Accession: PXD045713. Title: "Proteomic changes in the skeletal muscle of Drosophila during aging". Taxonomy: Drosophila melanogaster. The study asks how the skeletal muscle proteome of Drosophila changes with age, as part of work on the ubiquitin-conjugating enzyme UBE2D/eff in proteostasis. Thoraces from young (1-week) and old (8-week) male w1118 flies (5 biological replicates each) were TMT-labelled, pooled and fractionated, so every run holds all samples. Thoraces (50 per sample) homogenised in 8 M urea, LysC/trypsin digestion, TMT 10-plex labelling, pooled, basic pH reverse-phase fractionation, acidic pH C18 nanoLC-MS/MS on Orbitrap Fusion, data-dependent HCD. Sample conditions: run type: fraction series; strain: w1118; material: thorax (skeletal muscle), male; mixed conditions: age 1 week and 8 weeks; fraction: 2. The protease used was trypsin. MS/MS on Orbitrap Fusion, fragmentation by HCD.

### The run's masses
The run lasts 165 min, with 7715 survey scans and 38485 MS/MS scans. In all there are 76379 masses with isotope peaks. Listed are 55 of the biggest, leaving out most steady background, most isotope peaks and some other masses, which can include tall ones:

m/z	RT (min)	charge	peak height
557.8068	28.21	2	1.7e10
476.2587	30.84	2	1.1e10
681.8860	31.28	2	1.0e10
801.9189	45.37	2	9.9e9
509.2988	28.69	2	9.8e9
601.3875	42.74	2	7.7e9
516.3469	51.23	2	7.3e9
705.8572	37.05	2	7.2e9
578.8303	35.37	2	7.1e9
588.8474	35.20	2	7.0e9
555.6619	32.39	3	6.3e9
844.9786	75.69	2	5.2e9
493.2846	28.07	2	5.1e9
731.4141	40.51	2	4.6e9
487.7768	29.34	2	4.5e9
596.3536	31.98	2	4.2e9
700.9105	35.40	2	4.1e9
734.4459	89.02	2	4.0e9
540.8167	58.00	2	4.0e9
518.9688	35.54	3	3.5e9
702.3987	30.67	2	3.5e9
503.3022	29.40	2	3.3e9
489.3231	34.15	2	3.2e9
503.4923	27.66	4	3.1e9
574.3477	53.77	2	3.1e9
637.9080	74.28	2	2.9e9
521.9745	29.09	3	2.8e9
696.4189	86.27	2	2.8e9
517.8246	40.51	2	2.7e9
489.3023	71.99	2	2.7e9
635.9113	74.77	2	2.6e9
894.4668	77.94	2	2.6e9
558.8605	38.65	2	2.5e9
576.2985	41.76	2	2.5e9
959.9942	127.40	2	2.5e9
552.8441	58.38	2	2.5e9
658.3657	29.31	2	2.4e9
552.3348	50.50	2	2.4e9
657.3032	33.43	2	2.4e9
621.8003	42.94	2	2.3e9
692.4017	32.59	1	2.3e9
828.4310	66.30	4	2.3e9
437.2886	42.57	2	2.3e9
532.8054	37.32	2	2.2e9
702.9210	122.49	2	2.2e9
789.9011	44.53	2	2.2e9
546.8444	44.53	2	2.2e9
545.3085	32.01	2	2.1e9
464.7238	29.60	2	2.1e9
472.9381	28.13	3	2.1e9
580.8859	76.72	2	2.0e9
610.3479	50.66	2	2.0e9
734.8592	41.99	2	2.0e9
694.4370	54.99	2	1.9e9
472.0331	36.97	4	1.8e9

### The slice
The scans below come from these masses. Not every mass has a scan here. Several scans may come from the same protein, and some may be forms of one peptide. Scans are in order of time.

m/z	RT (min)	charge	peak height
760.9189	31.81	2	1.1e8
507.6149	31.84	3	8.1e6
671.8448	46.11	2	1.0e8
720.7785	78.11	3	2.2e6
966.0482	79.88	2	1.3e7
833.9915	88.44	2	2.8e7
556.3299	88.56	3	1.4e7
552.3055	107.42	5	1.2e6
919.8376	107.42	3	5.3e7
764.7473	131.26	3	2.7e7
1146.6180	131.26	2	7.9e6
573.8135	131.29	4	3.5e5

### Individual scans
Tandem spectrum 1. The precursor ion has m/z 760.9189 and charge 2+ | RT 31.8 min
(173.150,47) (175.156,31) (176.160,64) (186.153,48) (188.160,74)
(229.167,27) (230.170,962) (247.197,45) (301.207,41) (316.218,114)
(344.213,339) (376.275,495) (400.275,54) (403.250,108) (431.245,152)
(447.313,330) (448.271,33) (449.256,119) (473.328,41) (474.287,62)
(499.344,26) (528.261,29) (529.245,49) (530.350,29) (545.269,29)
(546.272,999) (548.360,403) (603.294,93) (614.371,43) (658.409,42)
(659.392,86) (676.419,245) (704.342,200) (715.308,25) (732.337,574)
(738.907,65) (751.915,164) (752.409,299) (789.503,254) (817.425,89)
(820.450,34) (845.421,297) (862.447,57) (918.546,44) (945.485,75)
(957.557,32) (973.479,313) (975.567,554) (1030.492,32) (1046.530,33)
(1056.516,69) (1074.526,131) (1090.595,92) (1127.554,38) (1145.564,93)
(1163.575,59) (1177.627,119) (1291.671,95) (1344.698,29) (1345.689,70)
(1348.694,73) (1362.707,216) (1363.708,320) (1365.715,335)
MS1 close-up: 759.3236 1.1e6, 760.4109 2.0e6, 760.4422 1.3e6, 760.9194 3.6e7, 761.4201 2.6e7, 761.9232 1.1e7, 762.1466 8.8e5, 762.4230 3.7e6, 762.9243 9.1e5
Candidates, best first:
1. (tmt)-NSDGELQTAK(tmt) (99%)
From: Protein borderless (bdl, Q9U4G1)
Peak labels:
(173.150,47)(?) (175.156,31)(?) (176.160,64)(?) (186.153,48)(?) (188.160,74)(?)
(229.167,27)(?) (230.170,962)(whole tag) (247.197,45)(?) (301.207,41)(?) (316.218,114)(a(1))
(344.213,339)(b(1)) (376.275,495)(y(1)) (400.275,54)(?) (403.250,108)(a(2)) (431.245,152)(b(2))
(447.313,330)(y(2)) (448.271,33)(?) (449.256,119)(?) (473.328,41)(?) (474.287,62)(?)
(499.344,26)(?) (528.261,29)(b(3)-H2O) (529.245,49)(b(3)-NH3) (530.350,29)(y(3)-H2O) (545.269,29)(?)
(546.272,999)(b(3)) (548.360,403)(y(3)) (603.294,93)(b(4)) (614.371,43)(?) (658.409,42)(y(4)-H2O)
(659.392,86)(y(4)-NH3) (676.419,245)(y(4)) (704.342,200)(a(5)) (715.308,25)(b(5)-NH3) (732.337,574)(b(5))
(738.907,65)(?) (751.915,164)(p-H2O++) (752.409,299)(p-NH3++) (789.503,254)(y(5)) (817.425,89)(a(6))
(820.450,34)(?) (845.421,297)(b(6)) (862.447,57)(?) (918.546,44)(y(6)) (945.485,75)(a(7))
(957.557,32)(y(7)-H2O) (973.479,313)(b(7)) (975.567,554)(y(7)) (1030.492,32)(?) (1046.530,33)(a(8))
(1056.516,69)(b(8)-H2O) (1074.526,131)(b(8)) (1090.595,92)(y(8)) (1127.554,38)(b(9)-H2O) (1145.564,93)(b(9))
(1163.575,59)(?) (1177.627,119)(y(9)) (1291.671,95)(?) (1344.698,29)(?) (1345.689,70)(?)
(1348.694,73)(?) (1362.707,216)(?) (1363.708,320)(?) (1365.715,335)(?)

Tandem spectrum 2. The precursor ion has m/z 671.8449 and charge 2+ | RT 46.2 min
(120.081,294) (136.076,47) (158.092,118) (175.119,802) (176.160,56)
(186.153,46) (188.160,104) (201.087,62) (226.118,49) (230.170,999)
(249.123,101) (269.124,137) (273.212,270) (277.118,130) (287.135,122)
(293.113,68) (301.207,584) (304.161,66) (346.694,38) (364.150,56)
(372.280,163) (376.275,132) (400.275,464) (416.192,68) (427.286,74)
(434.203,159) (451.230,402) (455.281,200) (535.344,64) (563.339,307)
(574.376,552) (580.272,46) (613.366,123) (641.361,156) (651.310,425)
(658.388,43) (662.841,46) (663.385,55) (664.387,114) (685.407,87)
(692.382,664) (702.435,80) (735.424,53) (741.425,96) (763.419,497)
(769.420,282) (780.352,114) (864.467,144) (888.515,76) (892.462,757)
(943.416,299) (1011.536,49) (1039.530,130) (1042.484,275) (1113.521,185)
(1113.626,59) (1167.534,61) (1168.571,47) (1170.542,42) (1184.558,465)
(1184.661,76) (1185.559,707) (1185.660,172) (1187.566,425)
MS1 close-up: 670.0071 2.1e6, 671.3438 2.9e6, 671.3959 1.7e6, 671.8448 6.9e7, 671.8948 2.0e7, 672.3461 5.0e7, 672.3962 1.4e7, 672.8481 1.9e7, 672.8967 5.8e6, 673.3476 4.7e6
Candidates, best first:
1. (tmt)-AVYEAEFER (99%)
From: Annexin B10 (AnxB10, P22465)
Peak labels:
(120.081,294)(F immonium) (136.076,47)(Y immonium) (158.092,118)(y(1)-NH3) (175.119,802)(y(1)) (176.160,56)(?)
(186.153,46)(?) (188.160,104)(?) (201.087,62)(EA internal) (226.118,49)(?) (230.170,999)(whole tag)
(249.123,101)(EF-CO internal) (269.124,137)(?) (273.212,270)(a(1)) (277.118,130)(EF internal) (287.135,122)(y(2)-NH3)
(293.113,68)(YE internal) (301.207,584)(b(1)) (304.161,66)(y(2)) (346.694,38)(?) (364.150,56)(YEA internal)
(372.280,163)(a(2)) (376.275,132)(?) (400.275,464)(b(2)) (416.192,68)(?) (427.286,74)(?)
(434.203,159)(y(3)-NH3) (451.230,402)(y(3)) (455.281,200)(?) (535.344,64)(a(3)) (563.339,307)(b(3))
(574.376,552)(?) (580.272,46)(y(4)) (613.366,123)(?) (641.361,156)(?) (651.310,425)(y(5))
(658.388,43)(?) (662.841,46)(p-H2O++) (663.385,55)(?) (664.387,114)(a(4)) (685.407,87)(?)
(692.382,664)(b(4)) (702.435,80)(?) (735.424,53)(a(5)) (741.425,96)(?) (763.419,497)(b(5))
(769.420,282)(?) (780.352,114)(y(6)) (864.467,144)(a(6)) (888.515,76)(?) (892.462,757)(b(6))
(943.416,299)(y(7)) (1011.536,49)(a(7)) (1039.530,130)(b(7)) (1042.484,275)(y(8)) (1113.521,185)(?)
(1113.626,59)(?) (1167.534,61)(?) (1168.571,47)(b(8)) (1170.542,42)(?) (1184.558,465)(?)
(1184.661,76)(?) (1185.559,707)(?) (1185.660,172)(?) (1187.566,425)(?)

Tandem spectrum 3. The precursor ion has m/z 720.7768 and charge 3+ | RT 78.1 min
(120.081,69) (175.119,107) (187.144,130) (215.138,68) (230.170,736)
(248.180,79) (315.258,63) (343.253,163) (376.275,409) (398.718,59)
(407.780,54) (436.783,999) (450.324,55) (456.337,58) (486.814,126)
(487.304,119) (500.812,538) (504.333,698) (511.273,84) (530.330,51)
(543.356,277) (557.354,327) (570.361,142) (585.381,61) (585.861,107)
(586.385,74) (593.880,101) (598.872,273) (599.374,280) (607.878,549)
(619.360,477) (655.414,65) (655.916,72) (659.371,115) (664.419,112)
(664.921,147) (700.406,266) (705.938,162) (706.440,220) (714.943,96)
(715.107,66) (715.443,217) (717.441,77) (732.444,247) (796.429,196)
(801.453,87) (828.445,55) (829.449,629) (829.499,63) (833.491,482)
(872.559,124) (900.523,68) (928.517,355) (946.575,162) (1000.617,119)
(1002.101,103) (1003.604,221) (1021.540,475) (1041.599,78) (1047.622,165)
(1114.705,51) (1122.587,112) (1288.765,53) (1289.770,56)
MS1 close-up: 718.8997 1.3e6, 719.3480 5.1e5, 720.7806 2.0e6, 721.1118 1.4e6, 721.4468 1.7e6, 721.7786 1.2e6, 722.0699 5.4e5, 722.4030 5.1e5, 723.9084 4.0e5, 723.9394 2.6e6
Candidates, best first:
1. (tmt)-LK(tmt)GDQITITIDQK(tmt) (99%)
From: SD19372p (CG17224, Q8MRW0)
Peak labels:
(120.081,69)(?) (175.119,107)(?) (187.144,130)(IT-CO internal) (215.138,68)(IT internal) (230.170,736)(whole tag)
(248.180,79)(?) (315.258,63)(a(1)) (343.253,163)(b(1)) (376.275,409)(y(1)) (398.718,59)(?)
(407.780,54)(?) (436.783,999)(b(4)++) (450.324,55)(?) (456.337,58)(?) (486.814,126)(?)
(487.304,119)(y(2)-NH3) (500.812,538)(b(5)++) (504.333,698)(y(2)) (511.273,84)(?) (530.330,51)(?)
(543.356,277)(?) (557.354,327)(b(6)++) (570.361,142)(?) (585.381,61)(?) (585.861,107)(?)
(586.385,74)(?) (593.880,101)(?) (598.872,273)(b(7)-H2O++) (599.374,280)(b(7)-H2O++ isotope) (607.878,549)(b(7)++)
(619.360,477)(y(3)) (655.414,65)(b(8)-H2O++) (655.916,72)(b(8)-H2O++ isotope) (659.371,115)(?) (664.419,112)(b(8)++)
(664.921,147)(b(8)++ isotope) (700.406,266)(?) (705.938,162)(b(9)-H2O++) (706.440,220)(b(9)-H2O++ isotope) (714.943,96)(b(9)++)
(715.107,66)(p-NH3+++) (715.443,217)(?) (717.441,77)(?) (732.444,247)(y(4)) (796.429,196)(?)
(801.453,87)(?) (828.445,55)(?) (829.449,629)(?) (829.499,63)(?) (833.491,482)(y(5))
(872.559,124)(b(4)) (900.523,68)(?) (928.517,355)(?) (946.575,162)(y(6)) (1000.617,119)(b(5))
(1002.101,103)(?) (1003.604,221)(?) (1021.540,475)(?) (1041.599,78)(?) (1047.622,165)(y(7))
(1114.705,51)(?) (1122.587,112)(?) (1288.765,53)(y(9)) (1289.770,56)(y(9) isotope)
Probably mixed in: (tmt)-LIEDEVITPQHEEIIR [z=3] - y(1) = 175.119, b(2) = 456.337, y(4) = 530.330, b(3) = 585.381, y(5) = 659.371, b(4) = 700.406, y(6) = 796.429, b(5) = 829.449, b(6) = 928.517, y(8) = 1021.540, b(7) = 1041.599, y(9) = 1122.587

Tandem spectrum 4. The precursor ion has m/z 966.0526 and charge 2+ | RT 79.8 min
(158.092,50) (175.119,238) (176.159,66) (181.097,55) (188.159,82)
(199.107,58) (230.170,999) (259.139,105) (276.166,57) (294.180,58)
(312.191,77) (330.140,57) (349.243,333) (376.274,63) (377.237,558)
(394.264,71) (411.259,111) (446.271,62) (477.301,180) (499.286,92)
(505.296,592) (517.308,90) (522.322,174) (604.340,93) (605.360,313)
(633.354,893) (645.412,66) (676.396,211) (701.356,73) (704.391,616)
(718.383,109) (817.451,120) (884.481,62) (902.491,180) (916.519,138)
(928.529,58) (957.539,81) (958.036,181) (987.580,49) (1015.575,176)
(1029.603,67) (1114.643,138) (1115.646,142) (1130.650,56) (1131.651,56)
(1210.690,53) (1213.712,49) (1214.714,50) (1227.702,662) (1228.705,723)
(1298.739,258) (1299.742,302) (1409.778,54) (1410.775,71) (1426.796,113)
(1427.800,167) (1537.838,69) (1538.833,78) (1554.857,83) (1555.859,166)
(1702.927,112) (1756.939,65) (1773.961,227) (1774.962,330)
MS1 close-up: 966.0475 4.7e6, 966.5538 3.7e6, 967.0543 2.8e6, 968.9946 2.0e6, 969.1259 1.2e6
Candidates, best first:
1. (tmt)-FQQAPTIVVNSAGITR (99%)
From: CG3603-PA (CG3603, B4F631)
Peak labels:
(158.092,50)(y(1)-NH3) (175.119,238)(y(1)) (176.159,66)(?) (181.097,55)(PT-H2O internal) (188.159,82)(?)
(199.107,58)(PT internal) (230.170,999)(whole tag) (259.139,105)(y(2)-NH3) (276.166,57)(y(2)) (294.180,58)(PTI-H2O internal)
(312.191,77)(PTI internal) (330.140,57)(NSAG internal) (349.243,333)(a(1)) (376.274,63)(?) (377.237,558)(b(1))
(394.264,71)(?) (411.259,111)(PTIV internal) (446.271,62)(y(4)) (477.301,180)(a(2)) (499.286,92)(?)
(505.296,592)(b(2)) (517.308,90)(y(5)) (522.322,174)(?) (604.340,93)(y(6)) (605.360,313)(a(3))
(633.354,893)(b(3)) (645.412,66)(?) (676.396,211)(a(4)) (701.356,73)(y(7)-NH3) (704.391,616)(b(4))
(718.383,109)(y(7)) (817.451,120)(y(8)) (884.481,62)(b(6)-H2O) (902.491,180)(b(6)) (916.519,138)(y(9))
(928.529,58)(?) (957.539,81)(p-NH3++) (958.036,181)(p-NH3++ isotope) (987.580,49)(a(7)) (1015.575,176)(b(7))
(1029.603,67)(y(10)) (1114.643,138)(b(8)) (1115.646,142)(b(8) isotope) (1130.650,56)(y(11)) (1131.651,56)(y(11) isotope)
(1210.690,53)(?) (1213.712,49)(b(9)) (1214.714,50)(b(9) isotope) (1227.702,662)(y(12)) (1228.705,723)(y(12) isotope)
(1298.739,258)(y(13)) (1299.742,302)(y(13) isotope) (1409.778,54)(y(14)-NH3) (1410.775,71)(y(14)-NH3 isotope) (1426.796,113)(y(14))
(1427.800,167)(y(14) isotope) (1537.838,69)(y(15)-NH3) (1538.833,78)(y(15)-NH3 isotope) (1554.857,83)(y(15)) (1555.859,166)(?)
(1702.927,112)(?) (1756.939,65)(?) (1773.961,227)(?) (1774.962,330)(?)

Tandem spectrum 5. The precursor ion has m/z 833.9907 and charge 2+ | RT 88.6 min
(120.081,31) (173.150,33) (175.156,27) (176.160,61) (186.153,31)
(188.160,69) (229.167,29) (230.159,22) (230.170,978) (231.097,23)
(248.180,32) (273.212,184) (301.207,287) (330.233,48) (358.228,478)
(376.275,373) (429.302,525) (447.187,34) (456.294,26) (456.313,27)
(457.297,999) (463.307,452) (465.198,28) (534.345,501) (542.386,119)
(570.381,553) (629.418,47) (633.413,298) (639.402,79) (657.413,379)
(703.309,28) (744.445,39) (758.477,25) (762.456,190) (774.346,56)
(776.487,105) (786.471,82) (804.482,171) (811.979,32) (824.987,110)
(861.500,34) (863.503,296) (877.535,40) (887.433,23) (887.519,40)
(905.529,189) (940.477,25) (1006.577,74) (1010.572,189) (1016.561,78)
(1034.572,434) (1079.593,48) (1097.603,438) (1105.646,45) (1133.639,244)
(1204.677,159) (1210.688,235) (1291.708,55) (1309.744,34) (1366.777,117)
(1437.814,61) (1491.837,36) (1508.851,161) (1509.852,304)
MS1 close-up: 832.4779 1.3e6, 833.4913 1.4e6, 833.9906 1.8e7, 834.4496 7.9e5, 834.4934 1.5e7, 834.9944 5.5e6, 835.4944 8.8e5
Candidates, best first:
1. (tmt)-AGVISFTEVASK(tmt) (99%)
From: CG3603-PA (CG3603, B4F631)
Peak labels:
(120.081,31)(F immonium) (173.150,33)(?) (175.156,27)(?) (176.160,61)(?) (186.153,31)(?)
(188.160,69)(?) (229.167,29)(?) (230.159,22)(?) (230.170,978)(whole tag) (231.097,23)(TE internal)
(248.180,32)(?) (273.212,184)(a(1)) (301.207,287)(b(1)) (330.233,48)(a(2)) (358.228,478)(b(2))
(376.275,373)(y(1)) (429.302,525)(a(3)) (447.187,34)(?) (456.294,26)(?) (456.313,27)(?)
(457.297,999)(b(3)) (463.307,452)(y(2)) (465.198,28)(SFTE internal) (534.345,501)(y(3)) (542.386,119)(a(4))
(570.381,553)(b(4)) (629.418,47)(a(5)) (633.413,298)(y(4)) (639.402,79)(b(5)-H2O) (657.413,379)(b(5))
(703.309,28)(?) (744.445,39)(y(5)-H2O) (758.477,25)(?) (762.456,190)(y(5)) (774.346,56)(?)
(776.487,105)(a(6)) (786.471,82)(b(6)-H2O) (804.482,171)(b(6)) (811.979,32)(?) (824.987,110)(p-H2O++)
(861.500,34)(?) (863.503,296)(y(6)) (877.535,40)(a(7)) (887.433,23)(?) (887.519,40)(b(7)-H2O)
(905.529,189)(b(7)) (940.477,25)(?) (1006.577,74)(a(8)) (1010.572,189)(y(7)) (1016.561,78)(b(8)-H2O)
(1034.572,434)(b(8)) (1079.593,48)(y(8)-H2O) (1097.603,438)(y(8)) (1105.646,45)(a(9)) (1133.639,244)(b(9))
(1204.677,159)(b(10)) (1210.688,235)(y(9)) (1291.708,55)(b(11)) (1309.744,34)(y(10)) (1366.777,117)(y(11))
(1437.814,61)(?) (1491.837,36)(?) (1508.851,161)(?) (1509.852,304)(?)

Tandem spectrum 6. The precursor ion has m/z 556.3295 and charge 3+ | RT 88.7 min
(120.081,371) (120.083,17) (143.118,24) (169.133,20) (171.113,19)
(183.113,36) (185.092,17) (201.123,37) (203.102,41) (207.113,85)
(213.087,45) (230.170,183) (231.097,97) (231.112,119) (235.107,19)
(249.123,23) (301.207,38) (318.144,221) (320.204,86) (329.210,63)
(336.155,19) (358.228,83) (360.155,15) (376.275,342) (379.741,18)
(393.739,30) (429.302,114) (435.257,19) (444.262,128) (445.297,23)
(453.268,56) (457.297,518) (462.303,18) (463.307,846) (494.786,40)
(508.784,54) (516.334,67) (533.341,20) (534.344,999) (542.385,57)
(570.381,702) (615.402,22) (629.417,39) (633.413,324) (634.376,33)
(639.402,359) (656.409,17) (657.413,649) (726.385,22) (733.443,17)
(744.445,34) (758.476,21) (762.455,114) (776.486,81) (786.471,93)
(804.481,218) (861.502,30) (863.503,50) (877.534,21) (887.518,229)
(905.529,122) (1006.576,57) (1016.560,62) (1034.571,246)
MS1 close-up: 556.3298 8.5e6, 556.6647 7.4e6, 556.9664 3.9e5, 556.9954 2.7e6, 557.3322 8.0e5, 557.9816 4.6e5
Same neutral mass as scan 5, in a different charge state and at about the same time. Shared peaks include that scan's b(7), b(8), y(1), y(2), y(3), y(4), y(5) and y(6).
Candidates, best first:
1. (tmt)-AGVISFTEVASK(tmt) (99%)
From: CG3603-PA (CG3603, B4F631)
Peak labels:
(120.081,371)(F immonium) (120.083,17)(?) (143.118,24)(VA-CO internal) (169.133,20)(?) (171.113,19)(VA internal)
(183.113,36)(IS-H2O internal) (185.092,17)(?) (201.123,37)(IS internal) (203.102,41)(TE-CO internal) (207.113,85)(SF-CO internal)
(213.087,45)(TE-H2O internal) (230.170,183)(whole tag) (231.097,97)(TE internal) (231.112,119)(FT-H2O internal) (235.107,19)(SF internal)
(249.123,23)(FT internal) (301.207,38)(b(1)) (318.144,221)(SFT-H2O internal) (320.204,86)(?) (329.210,63)(?)
(336.155,19)(SFT internal) (358.228,83)(b(2)) (360.155,15)(?) (376.275,342)(y(1)) (379.741,18)(?)
(393.739,30)(?) (429.302,114)(a(3)) (435.257,19)(?) (444.262,128)(?) (445.297,23)(y(2)-H2O)
(453.268,56)(?) (457.297,518)(b(3)) (462.303,18)(?) (463.307,846)(y(2)) (494.786,40)(?)
(508.784,54)(?) (516.334,67)(y(3)-H2O) (533.341,20)(?) (534.344,999)(y(3)) (542.385,57)(a(4))
(570.381,702)(b(4)) (615.402,22)(y(4)-H2O) (629.417,39)(a(5)) (633.413,324)(y(4)) (634.376,33)(?)
(639.402,359)(b(5)-H2O) (656.409,17)(?) (657.413,649)(b(5)) (726.385,22)(?) (733.443,17)(?)
(744.445,34)(y(5)-H2O) (758.476,21)(?) (762.455,114)(y(5)) (776.486,81)(a(6)) (786.471,93)(b(6)-H2O)
(804.481,218)(b(6)) (861.502,30)(?) (863.503,50)(y(6)) (877.534,21)(a(7)) (887.518,229)(b(7)-H2O)
(905.529,122)(b(7)) (1006.576,57)(a(8)) (1016.560,62)(b(8)-H2O) (1034.571,246)(b(8))

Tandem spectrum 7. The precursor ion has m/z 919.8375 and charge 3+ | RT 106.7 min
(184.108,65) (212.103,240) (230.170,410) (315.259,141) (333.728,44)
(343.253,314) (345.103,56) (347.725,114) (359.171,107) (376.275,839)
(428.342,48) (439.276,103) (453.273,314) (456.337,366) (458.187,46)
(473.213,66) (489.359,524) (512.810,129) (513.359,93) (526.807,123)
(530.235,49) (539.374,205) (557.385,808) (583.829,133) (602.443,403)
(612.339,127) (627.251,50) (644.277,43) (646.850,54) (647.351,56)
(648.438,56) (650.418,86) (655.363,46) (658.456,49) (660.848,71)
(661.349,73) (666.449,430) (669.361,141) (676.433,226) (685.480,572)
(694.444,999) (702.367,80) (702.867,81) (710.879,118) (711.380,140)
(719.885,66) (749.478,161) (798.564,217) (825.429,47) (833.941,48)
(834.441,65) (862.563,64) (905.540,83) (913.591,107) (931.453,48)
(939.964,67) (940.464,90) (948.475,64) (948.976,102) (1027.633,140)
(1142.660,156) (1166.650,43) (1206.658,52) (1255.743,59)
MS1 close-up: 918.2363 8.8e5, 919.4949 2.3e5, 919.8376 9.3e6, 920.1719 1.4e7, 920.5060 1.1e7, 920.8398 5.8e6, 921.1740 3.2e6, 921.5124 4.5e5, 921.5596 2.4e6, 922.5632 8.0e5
Candidates, best first:
1. (tmt)-IITHPNFNGNTLDNDIM(ox)LIK(tmt) (99%)
From: Trypsin (P00761, Sus scrofa), a common contaminant
Peak labels:
(184.108,65)(PN-CO internal) (212.103,240)(PN internal) (230.170,410)(whole tag) (315.259,141)(a(1)) (333.728,44)(?)
(343.253,314)(b(1)) (345.103,56)(DND internal) (347.725,114)(b(4)++) (359.171,107)(PNF internal) (376.275,839)(y(1))
(428.342,48)(a(2)) (439.276,103)(?) (453.273,314)(b(6)++) (456.337,366)(b(2)) (458.187,46)(LDND internal)
(473.213,66)(PNFN internal) (489.359,524)(y(2)) (512.810,129)(?) (513.359,93)(?) (526.807,123)(b(7)++)
(530.235,49)(PNFNG internal) (539.374,205)(b(3)-H2O) (557.385,808)(b(3)) (583.829,133)(b(8)++) (602.443,403)(y(3))
(612.339,127)(b(9)++) (627.251,50)(?) (644.277,43)(PNFNGN internal) (646.850,54)(?) (647.351,56)(?)
(648.438,56)(?) (650.418,86)(?) (655.363,46)(?) (658.456,49)(?) (660.848,71)(b(10)-NH3++)
(661.349,73)(b(10)-NH3++ isotope) (666.449,430)(a(4)) (669.361,141)(b(10)++) (676.433,226)(b(4)-H2O) (685.480,572)(y(4)-CH4SO)
(694.444,999)(b(4)) (702.367,80)(?) (702.867,81)(?) (710.879,118)(b(11)-H2O++) (711.380,140)(b(11)-H2O++ isotope)
(719.885,66)(b(11)++) (749.478,161)(y(4)) (798.564,217)(y(5)-CH4SO) (825.429,47)(b(13)-NH3++) (833.941,48)(b(13)++)
(834.441,65)(b(13)++ isotope) (862.563,64)(y(5)) (905.540,83)(b(6)) (913.591,107)(y(6)-CH4SO) (931.453,48)(?)
(939.964,67)(b(15)-NH3++) (940.464,90)(b(15)-NH3++ isotope) (948.475,64)(b(15)++) (948.976,102)(b(15)++ isotope) (1027.633,140)(y(7)-CH4SO)
(1142.660,156)(y(8)-CH4SO) (1166.650,43)(b(8)) (1206.658,52)(y(8)) (1255.743,59)(y(9)-CH4SO)

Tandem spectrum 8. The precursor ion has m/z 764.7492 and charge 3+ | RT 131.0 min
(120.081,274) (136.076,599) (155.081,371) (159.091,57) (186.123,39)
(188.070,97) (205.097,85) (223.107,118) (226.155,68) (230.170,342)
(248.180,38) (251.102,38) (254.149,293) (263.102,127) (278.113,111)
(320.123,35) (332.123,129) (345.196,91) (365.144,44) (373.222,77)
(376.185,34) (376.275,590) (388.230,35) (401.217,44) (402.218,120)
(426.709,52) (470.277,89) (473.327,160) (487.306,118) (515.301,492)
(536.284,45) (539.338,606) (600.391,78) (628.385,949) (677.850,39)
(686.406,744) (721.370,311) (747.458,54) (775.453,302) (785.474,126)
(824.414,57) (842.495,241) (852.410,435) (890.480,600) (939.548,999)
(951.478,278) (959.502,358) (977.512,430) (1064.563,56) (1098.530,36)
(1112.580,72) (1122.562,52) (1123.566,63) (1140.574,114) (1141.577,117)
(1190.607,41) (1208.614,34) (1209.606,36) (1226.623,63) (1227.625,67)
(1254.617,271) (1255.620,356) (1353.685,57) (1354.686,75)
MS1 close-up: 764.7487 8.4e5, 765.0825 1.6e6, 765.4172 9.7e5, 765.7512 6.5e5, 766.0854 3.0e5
Candidates, best first:
1. (tmt)-DGLLFDSYNVPGVFYK(tmt) (99%)
From: Protein borderless (bdl, Q9U4G1)
Peak labels:
(120.081,274)(F immonium) (136.076,599)(Y immonium) (155.081,371)(PG internal) (159.091,57)(?) (186.123,39)(?)
(188.070,97)(?) (205.097,85)(?) (223.107,118)(SY-CO internal) (226.155,68)(?) (230.170,342)(whole tag)
(248.180,38)(?) (251.102,38)(SY internal) (254.149,293)(VPG internal) (263.102,127)(FD internal) (278.113,111)(YN internal)
(320.123,35)(?) (332.123,129)(?) (345.196,91)(b(1)) (365.144,44)(SYN internal) (373.222,77)(?)
(376.185,34)(LFD internal) (376.275,590)(y(1)) (388.230,35)(?) (401.217,44)(PGVF internal) (402.218,120)(b(2))
(426.709,52)(?) (470.277,89)(y(6)++) (473.327,160)(?) (487.306,118)(a(3)) (515.301,492)(b(3))
(536.284,45)(?) (539.338,606)(y(2)) (600.391,78)(a(4)) (628.385,949)(b(4)) (677.850,39)(?)
(686.406,744)(y(3)) (721.370,311)(?) (747.458,54)(a(5)) (775.453,302)(b(5)) (785.474,126)(y(4))
(824.414,57)(y(12)-NH3++) (842.495,241)(y(5)) (852.410,435)(?) (890.480,600)(b(6)) (939.548,999)(y(6))
(951.478,278)(?) (959.502,358)(b(7)-H2O) (977.512,430)(b(7)) (1064.563,56)(?) (1098.530,36)(?)
(1112.580,72)(a(8)) (1122.562,52)(b(8)-H2O) (1123.566,63)(b(8)-H2O isotope) (1140.574,114)(b(8)) (1141.577,117)(b(8) isotope)
(1190.607,41)(?) (1208.614,34)(?) (1209.606,36)(?) (1226.623,63)(a(9)) (1227.625,67)(a(9) isotope)
(1254.617,271)(b(9)) (1255.620,356)(b(9) isotope) (1353.685,57)(b(10)) (1354.686,75)(b(10) isotope)

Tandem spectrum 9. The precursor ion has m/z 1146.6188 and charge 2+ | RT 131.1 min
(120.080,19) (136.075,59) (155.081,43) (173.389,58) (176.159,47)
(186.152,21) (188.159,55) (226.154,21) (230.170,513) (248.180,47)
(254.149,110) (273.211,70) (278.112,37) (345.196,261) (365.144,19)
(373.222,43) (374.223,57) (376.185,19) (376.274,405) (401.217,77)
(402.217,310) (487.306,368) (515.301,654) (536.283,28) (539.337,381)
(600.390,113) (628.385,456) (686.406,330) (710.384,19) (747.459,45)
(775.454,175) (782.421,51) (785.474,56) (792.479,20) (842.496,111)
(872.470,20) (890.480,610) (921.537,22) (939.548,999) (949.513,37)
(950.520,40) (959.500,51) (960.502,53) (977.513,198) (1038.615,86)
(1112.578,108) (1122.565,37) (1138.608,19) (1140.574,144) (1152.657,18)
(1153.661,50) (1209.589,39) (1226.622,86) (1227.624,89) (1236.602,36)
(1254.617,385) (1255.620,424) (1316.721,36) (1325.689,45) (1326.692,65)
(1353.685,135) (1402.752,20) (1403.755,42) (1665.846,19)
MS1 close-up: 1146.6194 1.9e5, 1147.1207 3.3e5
The same neutral mass as scan 8, in a different charge state and at about the same time. Recurring here: scan 8's b(9), b(10), y(1), y(2), y(3), y(4), y(5) and y(6).
Candidates, best first:
1. (tmt)-DGLLFDSYNVPGVFYK(tmt) (99%)
From: Protein borderless (bdl, Q9U4G1)
Peak labels:
(120.080,19)(F immonium) (136.075,59)(Y immonium) (155.081,43)(PG internal) (173.389,58)(?) (176.159,47)(?)
(186.152,21)(?) (188.159,55)(?) (226.154,21)(?) (230.170,513)(whole tag) (248.180,47)(?)
(254.149,110)(VPG internal) (273.211,70)(?) (278.112,37)(YN internal) (345.196,261)(b(1)) (365.144,19)(SYN internal)
(373.222,43)(?) (374.223,57)(a(2)) (376.185,19)(LFD internal) (376.274,405)(y(1)) (401.217,77)(PGVF internal)
(402.217,310)(b(2)) (487.306,368)(a(3)) (515.301,654)(b(3)) (536.283,28)(?) (539.337,381)(y(2))
(600.390,113)(a(4)) (628.385,456)(b(4)) (686.406,330)(y(3)) (710.384,19)(?) (747.459,45)(a(5))
(775.454,175)(b(5)) (782.421,51)(?) (785.474,56)(y(4)) (792.479,20)(?) (842.496,111)(y(5))
(872.470,20)(b(6)-H2O) (890.480,610)(b(6)) (921.537,22)(?) (939.548,999)(y(6)) (949.513,37)(a(7))
(950.520,40)(a(7) isotope) (959.500,51)(b(7)-H2O) (960.502,53)(b(7)-H2O isotope) (977.513,198)(b(7)) (1038.615,86)(y(7))
(1112.578,108)(a(8)) (1122.565,37)(b(8)-H2O) (1138.608,19)(?) (1140.574,144)(b(8)) (1152.657,18)(y(8))
(1153.661,50)(?) (1209.589,39)(?) (1226.622,86)(a(9)) (1227.624,89)(a(9) isotope) (1236.602,36)(b(9)-H2O)
(1254.617,385)(b(9)) (1255.620,424)(b(9) isotope) (1316.721,36)(?) (1325.689,45)(a(10)) (1326.692,65)(a(10) isotope)
(1353.685,135)(b(10)) (1402.752,20)(y(10)) (1403.755,42)(?) (1665.846,19)(?)

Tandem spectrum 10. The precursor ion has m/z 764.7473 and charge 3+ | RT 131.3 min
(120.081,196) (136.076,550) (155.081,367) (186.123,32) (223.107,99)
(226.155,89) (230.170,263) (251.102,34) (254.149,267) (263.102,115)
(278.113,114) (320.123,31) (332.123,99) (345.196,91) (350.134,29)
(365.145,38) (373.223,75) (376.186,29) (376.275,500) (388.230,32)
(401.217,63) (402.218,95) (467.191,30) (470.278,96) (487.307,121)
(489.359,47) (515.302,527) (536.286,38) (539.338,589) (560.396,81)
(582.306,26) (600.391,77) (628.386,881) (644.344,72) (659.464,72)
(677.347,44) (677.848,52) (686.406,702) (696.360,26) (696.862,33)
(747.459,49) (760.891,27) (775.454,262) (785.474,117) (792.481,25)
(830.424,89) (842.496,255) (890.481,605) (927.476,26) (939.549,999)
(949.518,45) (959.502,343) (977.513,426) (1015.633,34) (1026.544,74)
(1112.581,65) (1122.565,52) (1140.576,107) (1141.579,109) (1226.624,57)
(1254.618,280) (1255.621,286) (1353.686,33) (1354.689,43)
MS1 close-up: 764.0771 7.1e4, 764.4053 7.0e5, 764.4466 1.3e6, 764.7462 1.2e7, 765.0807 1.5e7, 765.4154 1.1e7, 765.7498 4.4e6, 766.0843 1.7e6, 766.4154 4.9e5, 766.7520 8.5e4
Same neutral mass as scan 9, in a different charge state and at about the same time. Shared peaks include that scan's b(9), b(10), y(1), y(2), y(3), y(4), y(5) and y(6).
Candidates, best first:
1. (tmt)-DGLLFDSYNVPGVFYK(tmt) (99%)
From: Protein borderless (bdl, Q9U4G1)
Peak labels:
(120.081,196)(F immonium) (136.076,550)(Y immonium) (155.081,367)(PG internal) (186.123,32)(?) (223.107,99)(SY-CO internal)
(226.155,89)(?) (230.170,263)(whole tag) (251.102,34)(SY internal) (254.149,267)(VPG internal) (263.102,115)(FD internal)
(278.113,114)(YN internal) (320.123,31)(?) (332.123,99)(FDS-H2O internal) (345.196,91)(b(1)) (350.134,29)(FDS internal)
(365.145,38)(SYN internal) (373.223,75)(?) (376.186,29)(LFD internal) (376.275,500)(y(1)) (388.230,32)(?)
(401.217,63)(PGVF internal) (402.218,95)(b(2)) (467.191,30)(?) (470.278,96)(y(6)++) (487.307,121)(a(3))
(489.359,47)(?) (515.302,527)(b(3)) (536.286,38)(?) (539.338,589)(y(2)) (560.396,81)(?)
(582.306,26)(?) (600.391,77)(a(4)) (628.386,881)(b(4)) (644.344,72)(?) (659.464,72)(?)
(677.347,44)(?) (677.848,52)(?) (686.406,702)(y(3)) (696.360,26)(?) (696.862,33)(?)
(747.459,49)(a(5)) (760.891,27)(?) (775.454,262)(b(5)) (785.474,117)(y(4)) (792.481,25)(?)
(830.424,89)(?) (842.496,255)(y(5)) (890.481,605)(b(6)) (927.476,26)(?) (939.549,999)(y(6))
(949.518,45)(a(7)) (959.502,343)(b(7)-H2O) (977.513,426)(b(7)) (1015.633,34)(?) (1026.544,74)(?)
(1112.581,65)(a(8)) (1122.565,52)(b(8)-H2O) (1140.576,107)(b(8)) (1141.579,109)(b(8) isotope) (1226.624,57)(a(9))
(1254.618,280)(b(9)) (1255.621,286)(b(9) isotope) (1353.686,33)(b(10)) (1354.689,43)(b(10) isotope)

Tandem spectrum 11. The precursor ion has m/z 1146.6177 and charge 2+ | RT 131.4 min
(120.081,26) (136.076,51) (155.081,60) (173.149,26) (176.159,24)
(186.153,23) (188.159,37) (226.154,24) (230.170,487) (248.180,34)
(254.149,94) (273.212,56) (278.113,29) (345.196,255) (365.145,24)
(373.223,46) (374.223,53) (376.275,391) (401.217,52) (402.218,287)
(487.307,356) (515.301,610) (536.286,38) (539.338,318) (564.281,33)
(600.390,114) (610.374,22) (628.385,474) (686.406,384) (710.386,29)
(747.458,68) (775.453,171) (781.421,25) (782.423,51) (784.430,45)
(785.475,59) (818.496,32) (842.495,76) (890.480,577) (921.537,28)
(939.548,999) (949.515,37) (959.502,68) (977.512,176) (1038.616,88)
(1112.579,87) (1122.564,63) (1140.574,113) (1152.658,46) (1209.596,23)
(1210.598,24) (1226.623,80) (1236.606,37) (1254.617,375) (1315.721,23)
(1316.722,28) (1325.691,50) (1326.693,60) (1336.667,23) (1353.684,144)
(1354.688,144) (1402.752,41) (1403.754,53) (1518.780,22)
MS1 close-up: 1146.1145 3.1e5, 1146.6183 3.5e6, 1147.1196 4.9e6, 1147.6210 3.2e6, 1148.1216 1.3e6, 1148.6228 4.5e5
Same neutral mass as scan 10, in a different charge state and at about the same time. The peaks in common include scan 10's b(9), b(10), y(1), y(2), y(3), y(4), y(5) and y(6).
Candidates, best first:
1. (tmt)-DGLLFDSYNVPGVFYK(tmt) (99%)
From: Protein borderless (bdl, Q9U4G1)
Peak labels:
(120.081,26)(F immonium) (136.076,51)(Y immonium) (155.081,60)(PG internal) (173.149,26)(?) (176.159,24)(?)
(186.153,23)(?) (188.159,37)(?) (226.154,24)(?) (230.170,487)(whole tag) (248.180,34)(?)
(254.149,94)(VPG internal) (273.212,56)(?) (278.113,29)(YN internal) (345.196,255)(b(1)) (365.145,24)(SYN internal)
(373.223,46)(?) (374.223,53)(a(2)) (376.275,391)(y(1)) (401.217,52)(PGVF internal) (402.218,287)(b(2))
(487.307,356)(a(3)) (515.301,610)(b(3)) (536.286,38)(?) (539.338,318)(y(2)) (564.281,33)(PGVFY internal)
(600.390,114)(a(4)) (610.374,22)(b(4)-H2O) (628.385,474)(b(4)) (686.406,384)(y(3)) (710.386,29)(?)
(747.458,68)(a(5)) (775.453,171)(b(5)) (781.421,25)(?) (782.423,51)(?) (784.430,45)(?)
(785.475,59)(y(4)) (818.496,32)(?) (842.495,76)(y(5)) (890.480,577)(b(6)) (921.537,28)(?)
(939.548,999)(y(6)) (949.515,37)(a(7)) (959.502,68)(b(7)-H2O) (977.512,176)(b(7)) (1038.616,88)(y(7))
(1112.579,87)(a(8)) (1122.564,63)(b(8)-H2O) (1140.574,113)(b(8)) (1152.658,46)(y(8)) (1209.596,23)(?)
(1210.598,24)(?) (1226.623,80)(a(9)) (1236.606,37)(b(9)-H2O) (1254.617,375)(b(9)) (1315.721,23)(y(9))
(1316.722,28)(y(9) isotope) (1325.691,50)(a(10)) (1326.693,60)(a(10) isotope) (1336.667,23)(b(10)-NH3) (1353.684,144)(b(10))
(1354.688,144)(b(10) isotope) (1402.752,41)(y(10)) (1403.754,53)(y(10) isotope) (1518.780,22)(?)

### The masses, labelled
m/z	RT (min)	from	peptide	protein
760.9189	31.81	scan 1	(tmt)-NSDGELQTAK(tmt)	bdl
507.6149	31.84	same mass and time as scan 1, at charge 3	(tmt)-NSDGELQTAK(tmt)	bdl
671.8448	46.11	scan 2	(tmt)-AVYEAEFER	AnxB10
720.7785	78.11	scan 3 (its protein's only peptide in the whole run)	(tmt)-LK(tmt)GDQITITIDQK(tmt)	SD19372p (Q8MRW0) (rests on one peptide)
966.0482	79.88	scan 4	(tmt)-FQQAPTIVVNSAGITR	CG3603-PA (B4F631)
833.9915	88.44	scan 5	(tmt)-AGVISFTEVASK(tmt)	CG3603-PA (B4F631)
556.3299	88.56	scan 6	(tmt)-AGVISFTEVASK(tmt)	CG3603-PA (B4F631)
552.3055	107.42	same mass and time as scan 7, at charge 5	(tmt)-IITHPNFNGNTLDNDIM(ox)LIK(tmt)	Trypsin (P00761) of Sus scrofa, a contaminant
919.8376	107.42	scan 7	(tmt)-IITHPNFNGNTLDNDIM(ox)LIK(tmt)	Trypsin (P00761) of Sus scrofa, a contaminant
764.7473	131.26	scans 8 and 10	(tmt)-DGLLFDSYNVPGVFYK(tmt)	bdl
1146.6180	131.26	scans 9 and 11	(tmt)-DGLLFDSYNVPGVFYK(tmt)	bdl
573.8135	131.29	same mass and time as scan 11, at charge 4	(tmt)-DGLLFDSYNVPGVFYK(tmt)	bdl

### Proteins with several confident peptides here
- Scans 1, 8, 9, 10 and 11: 2 peptides of Protein borderless (bdl, Q9U4G1). These scans cover residues 228-237 and 283-298 of its 719 residues.
- Scans 4, 5 and 6: 2 peptides of CG3603-PA (CG3603, B4F631). These scans cover residues 81-96 and 163-174 of its 249 residues.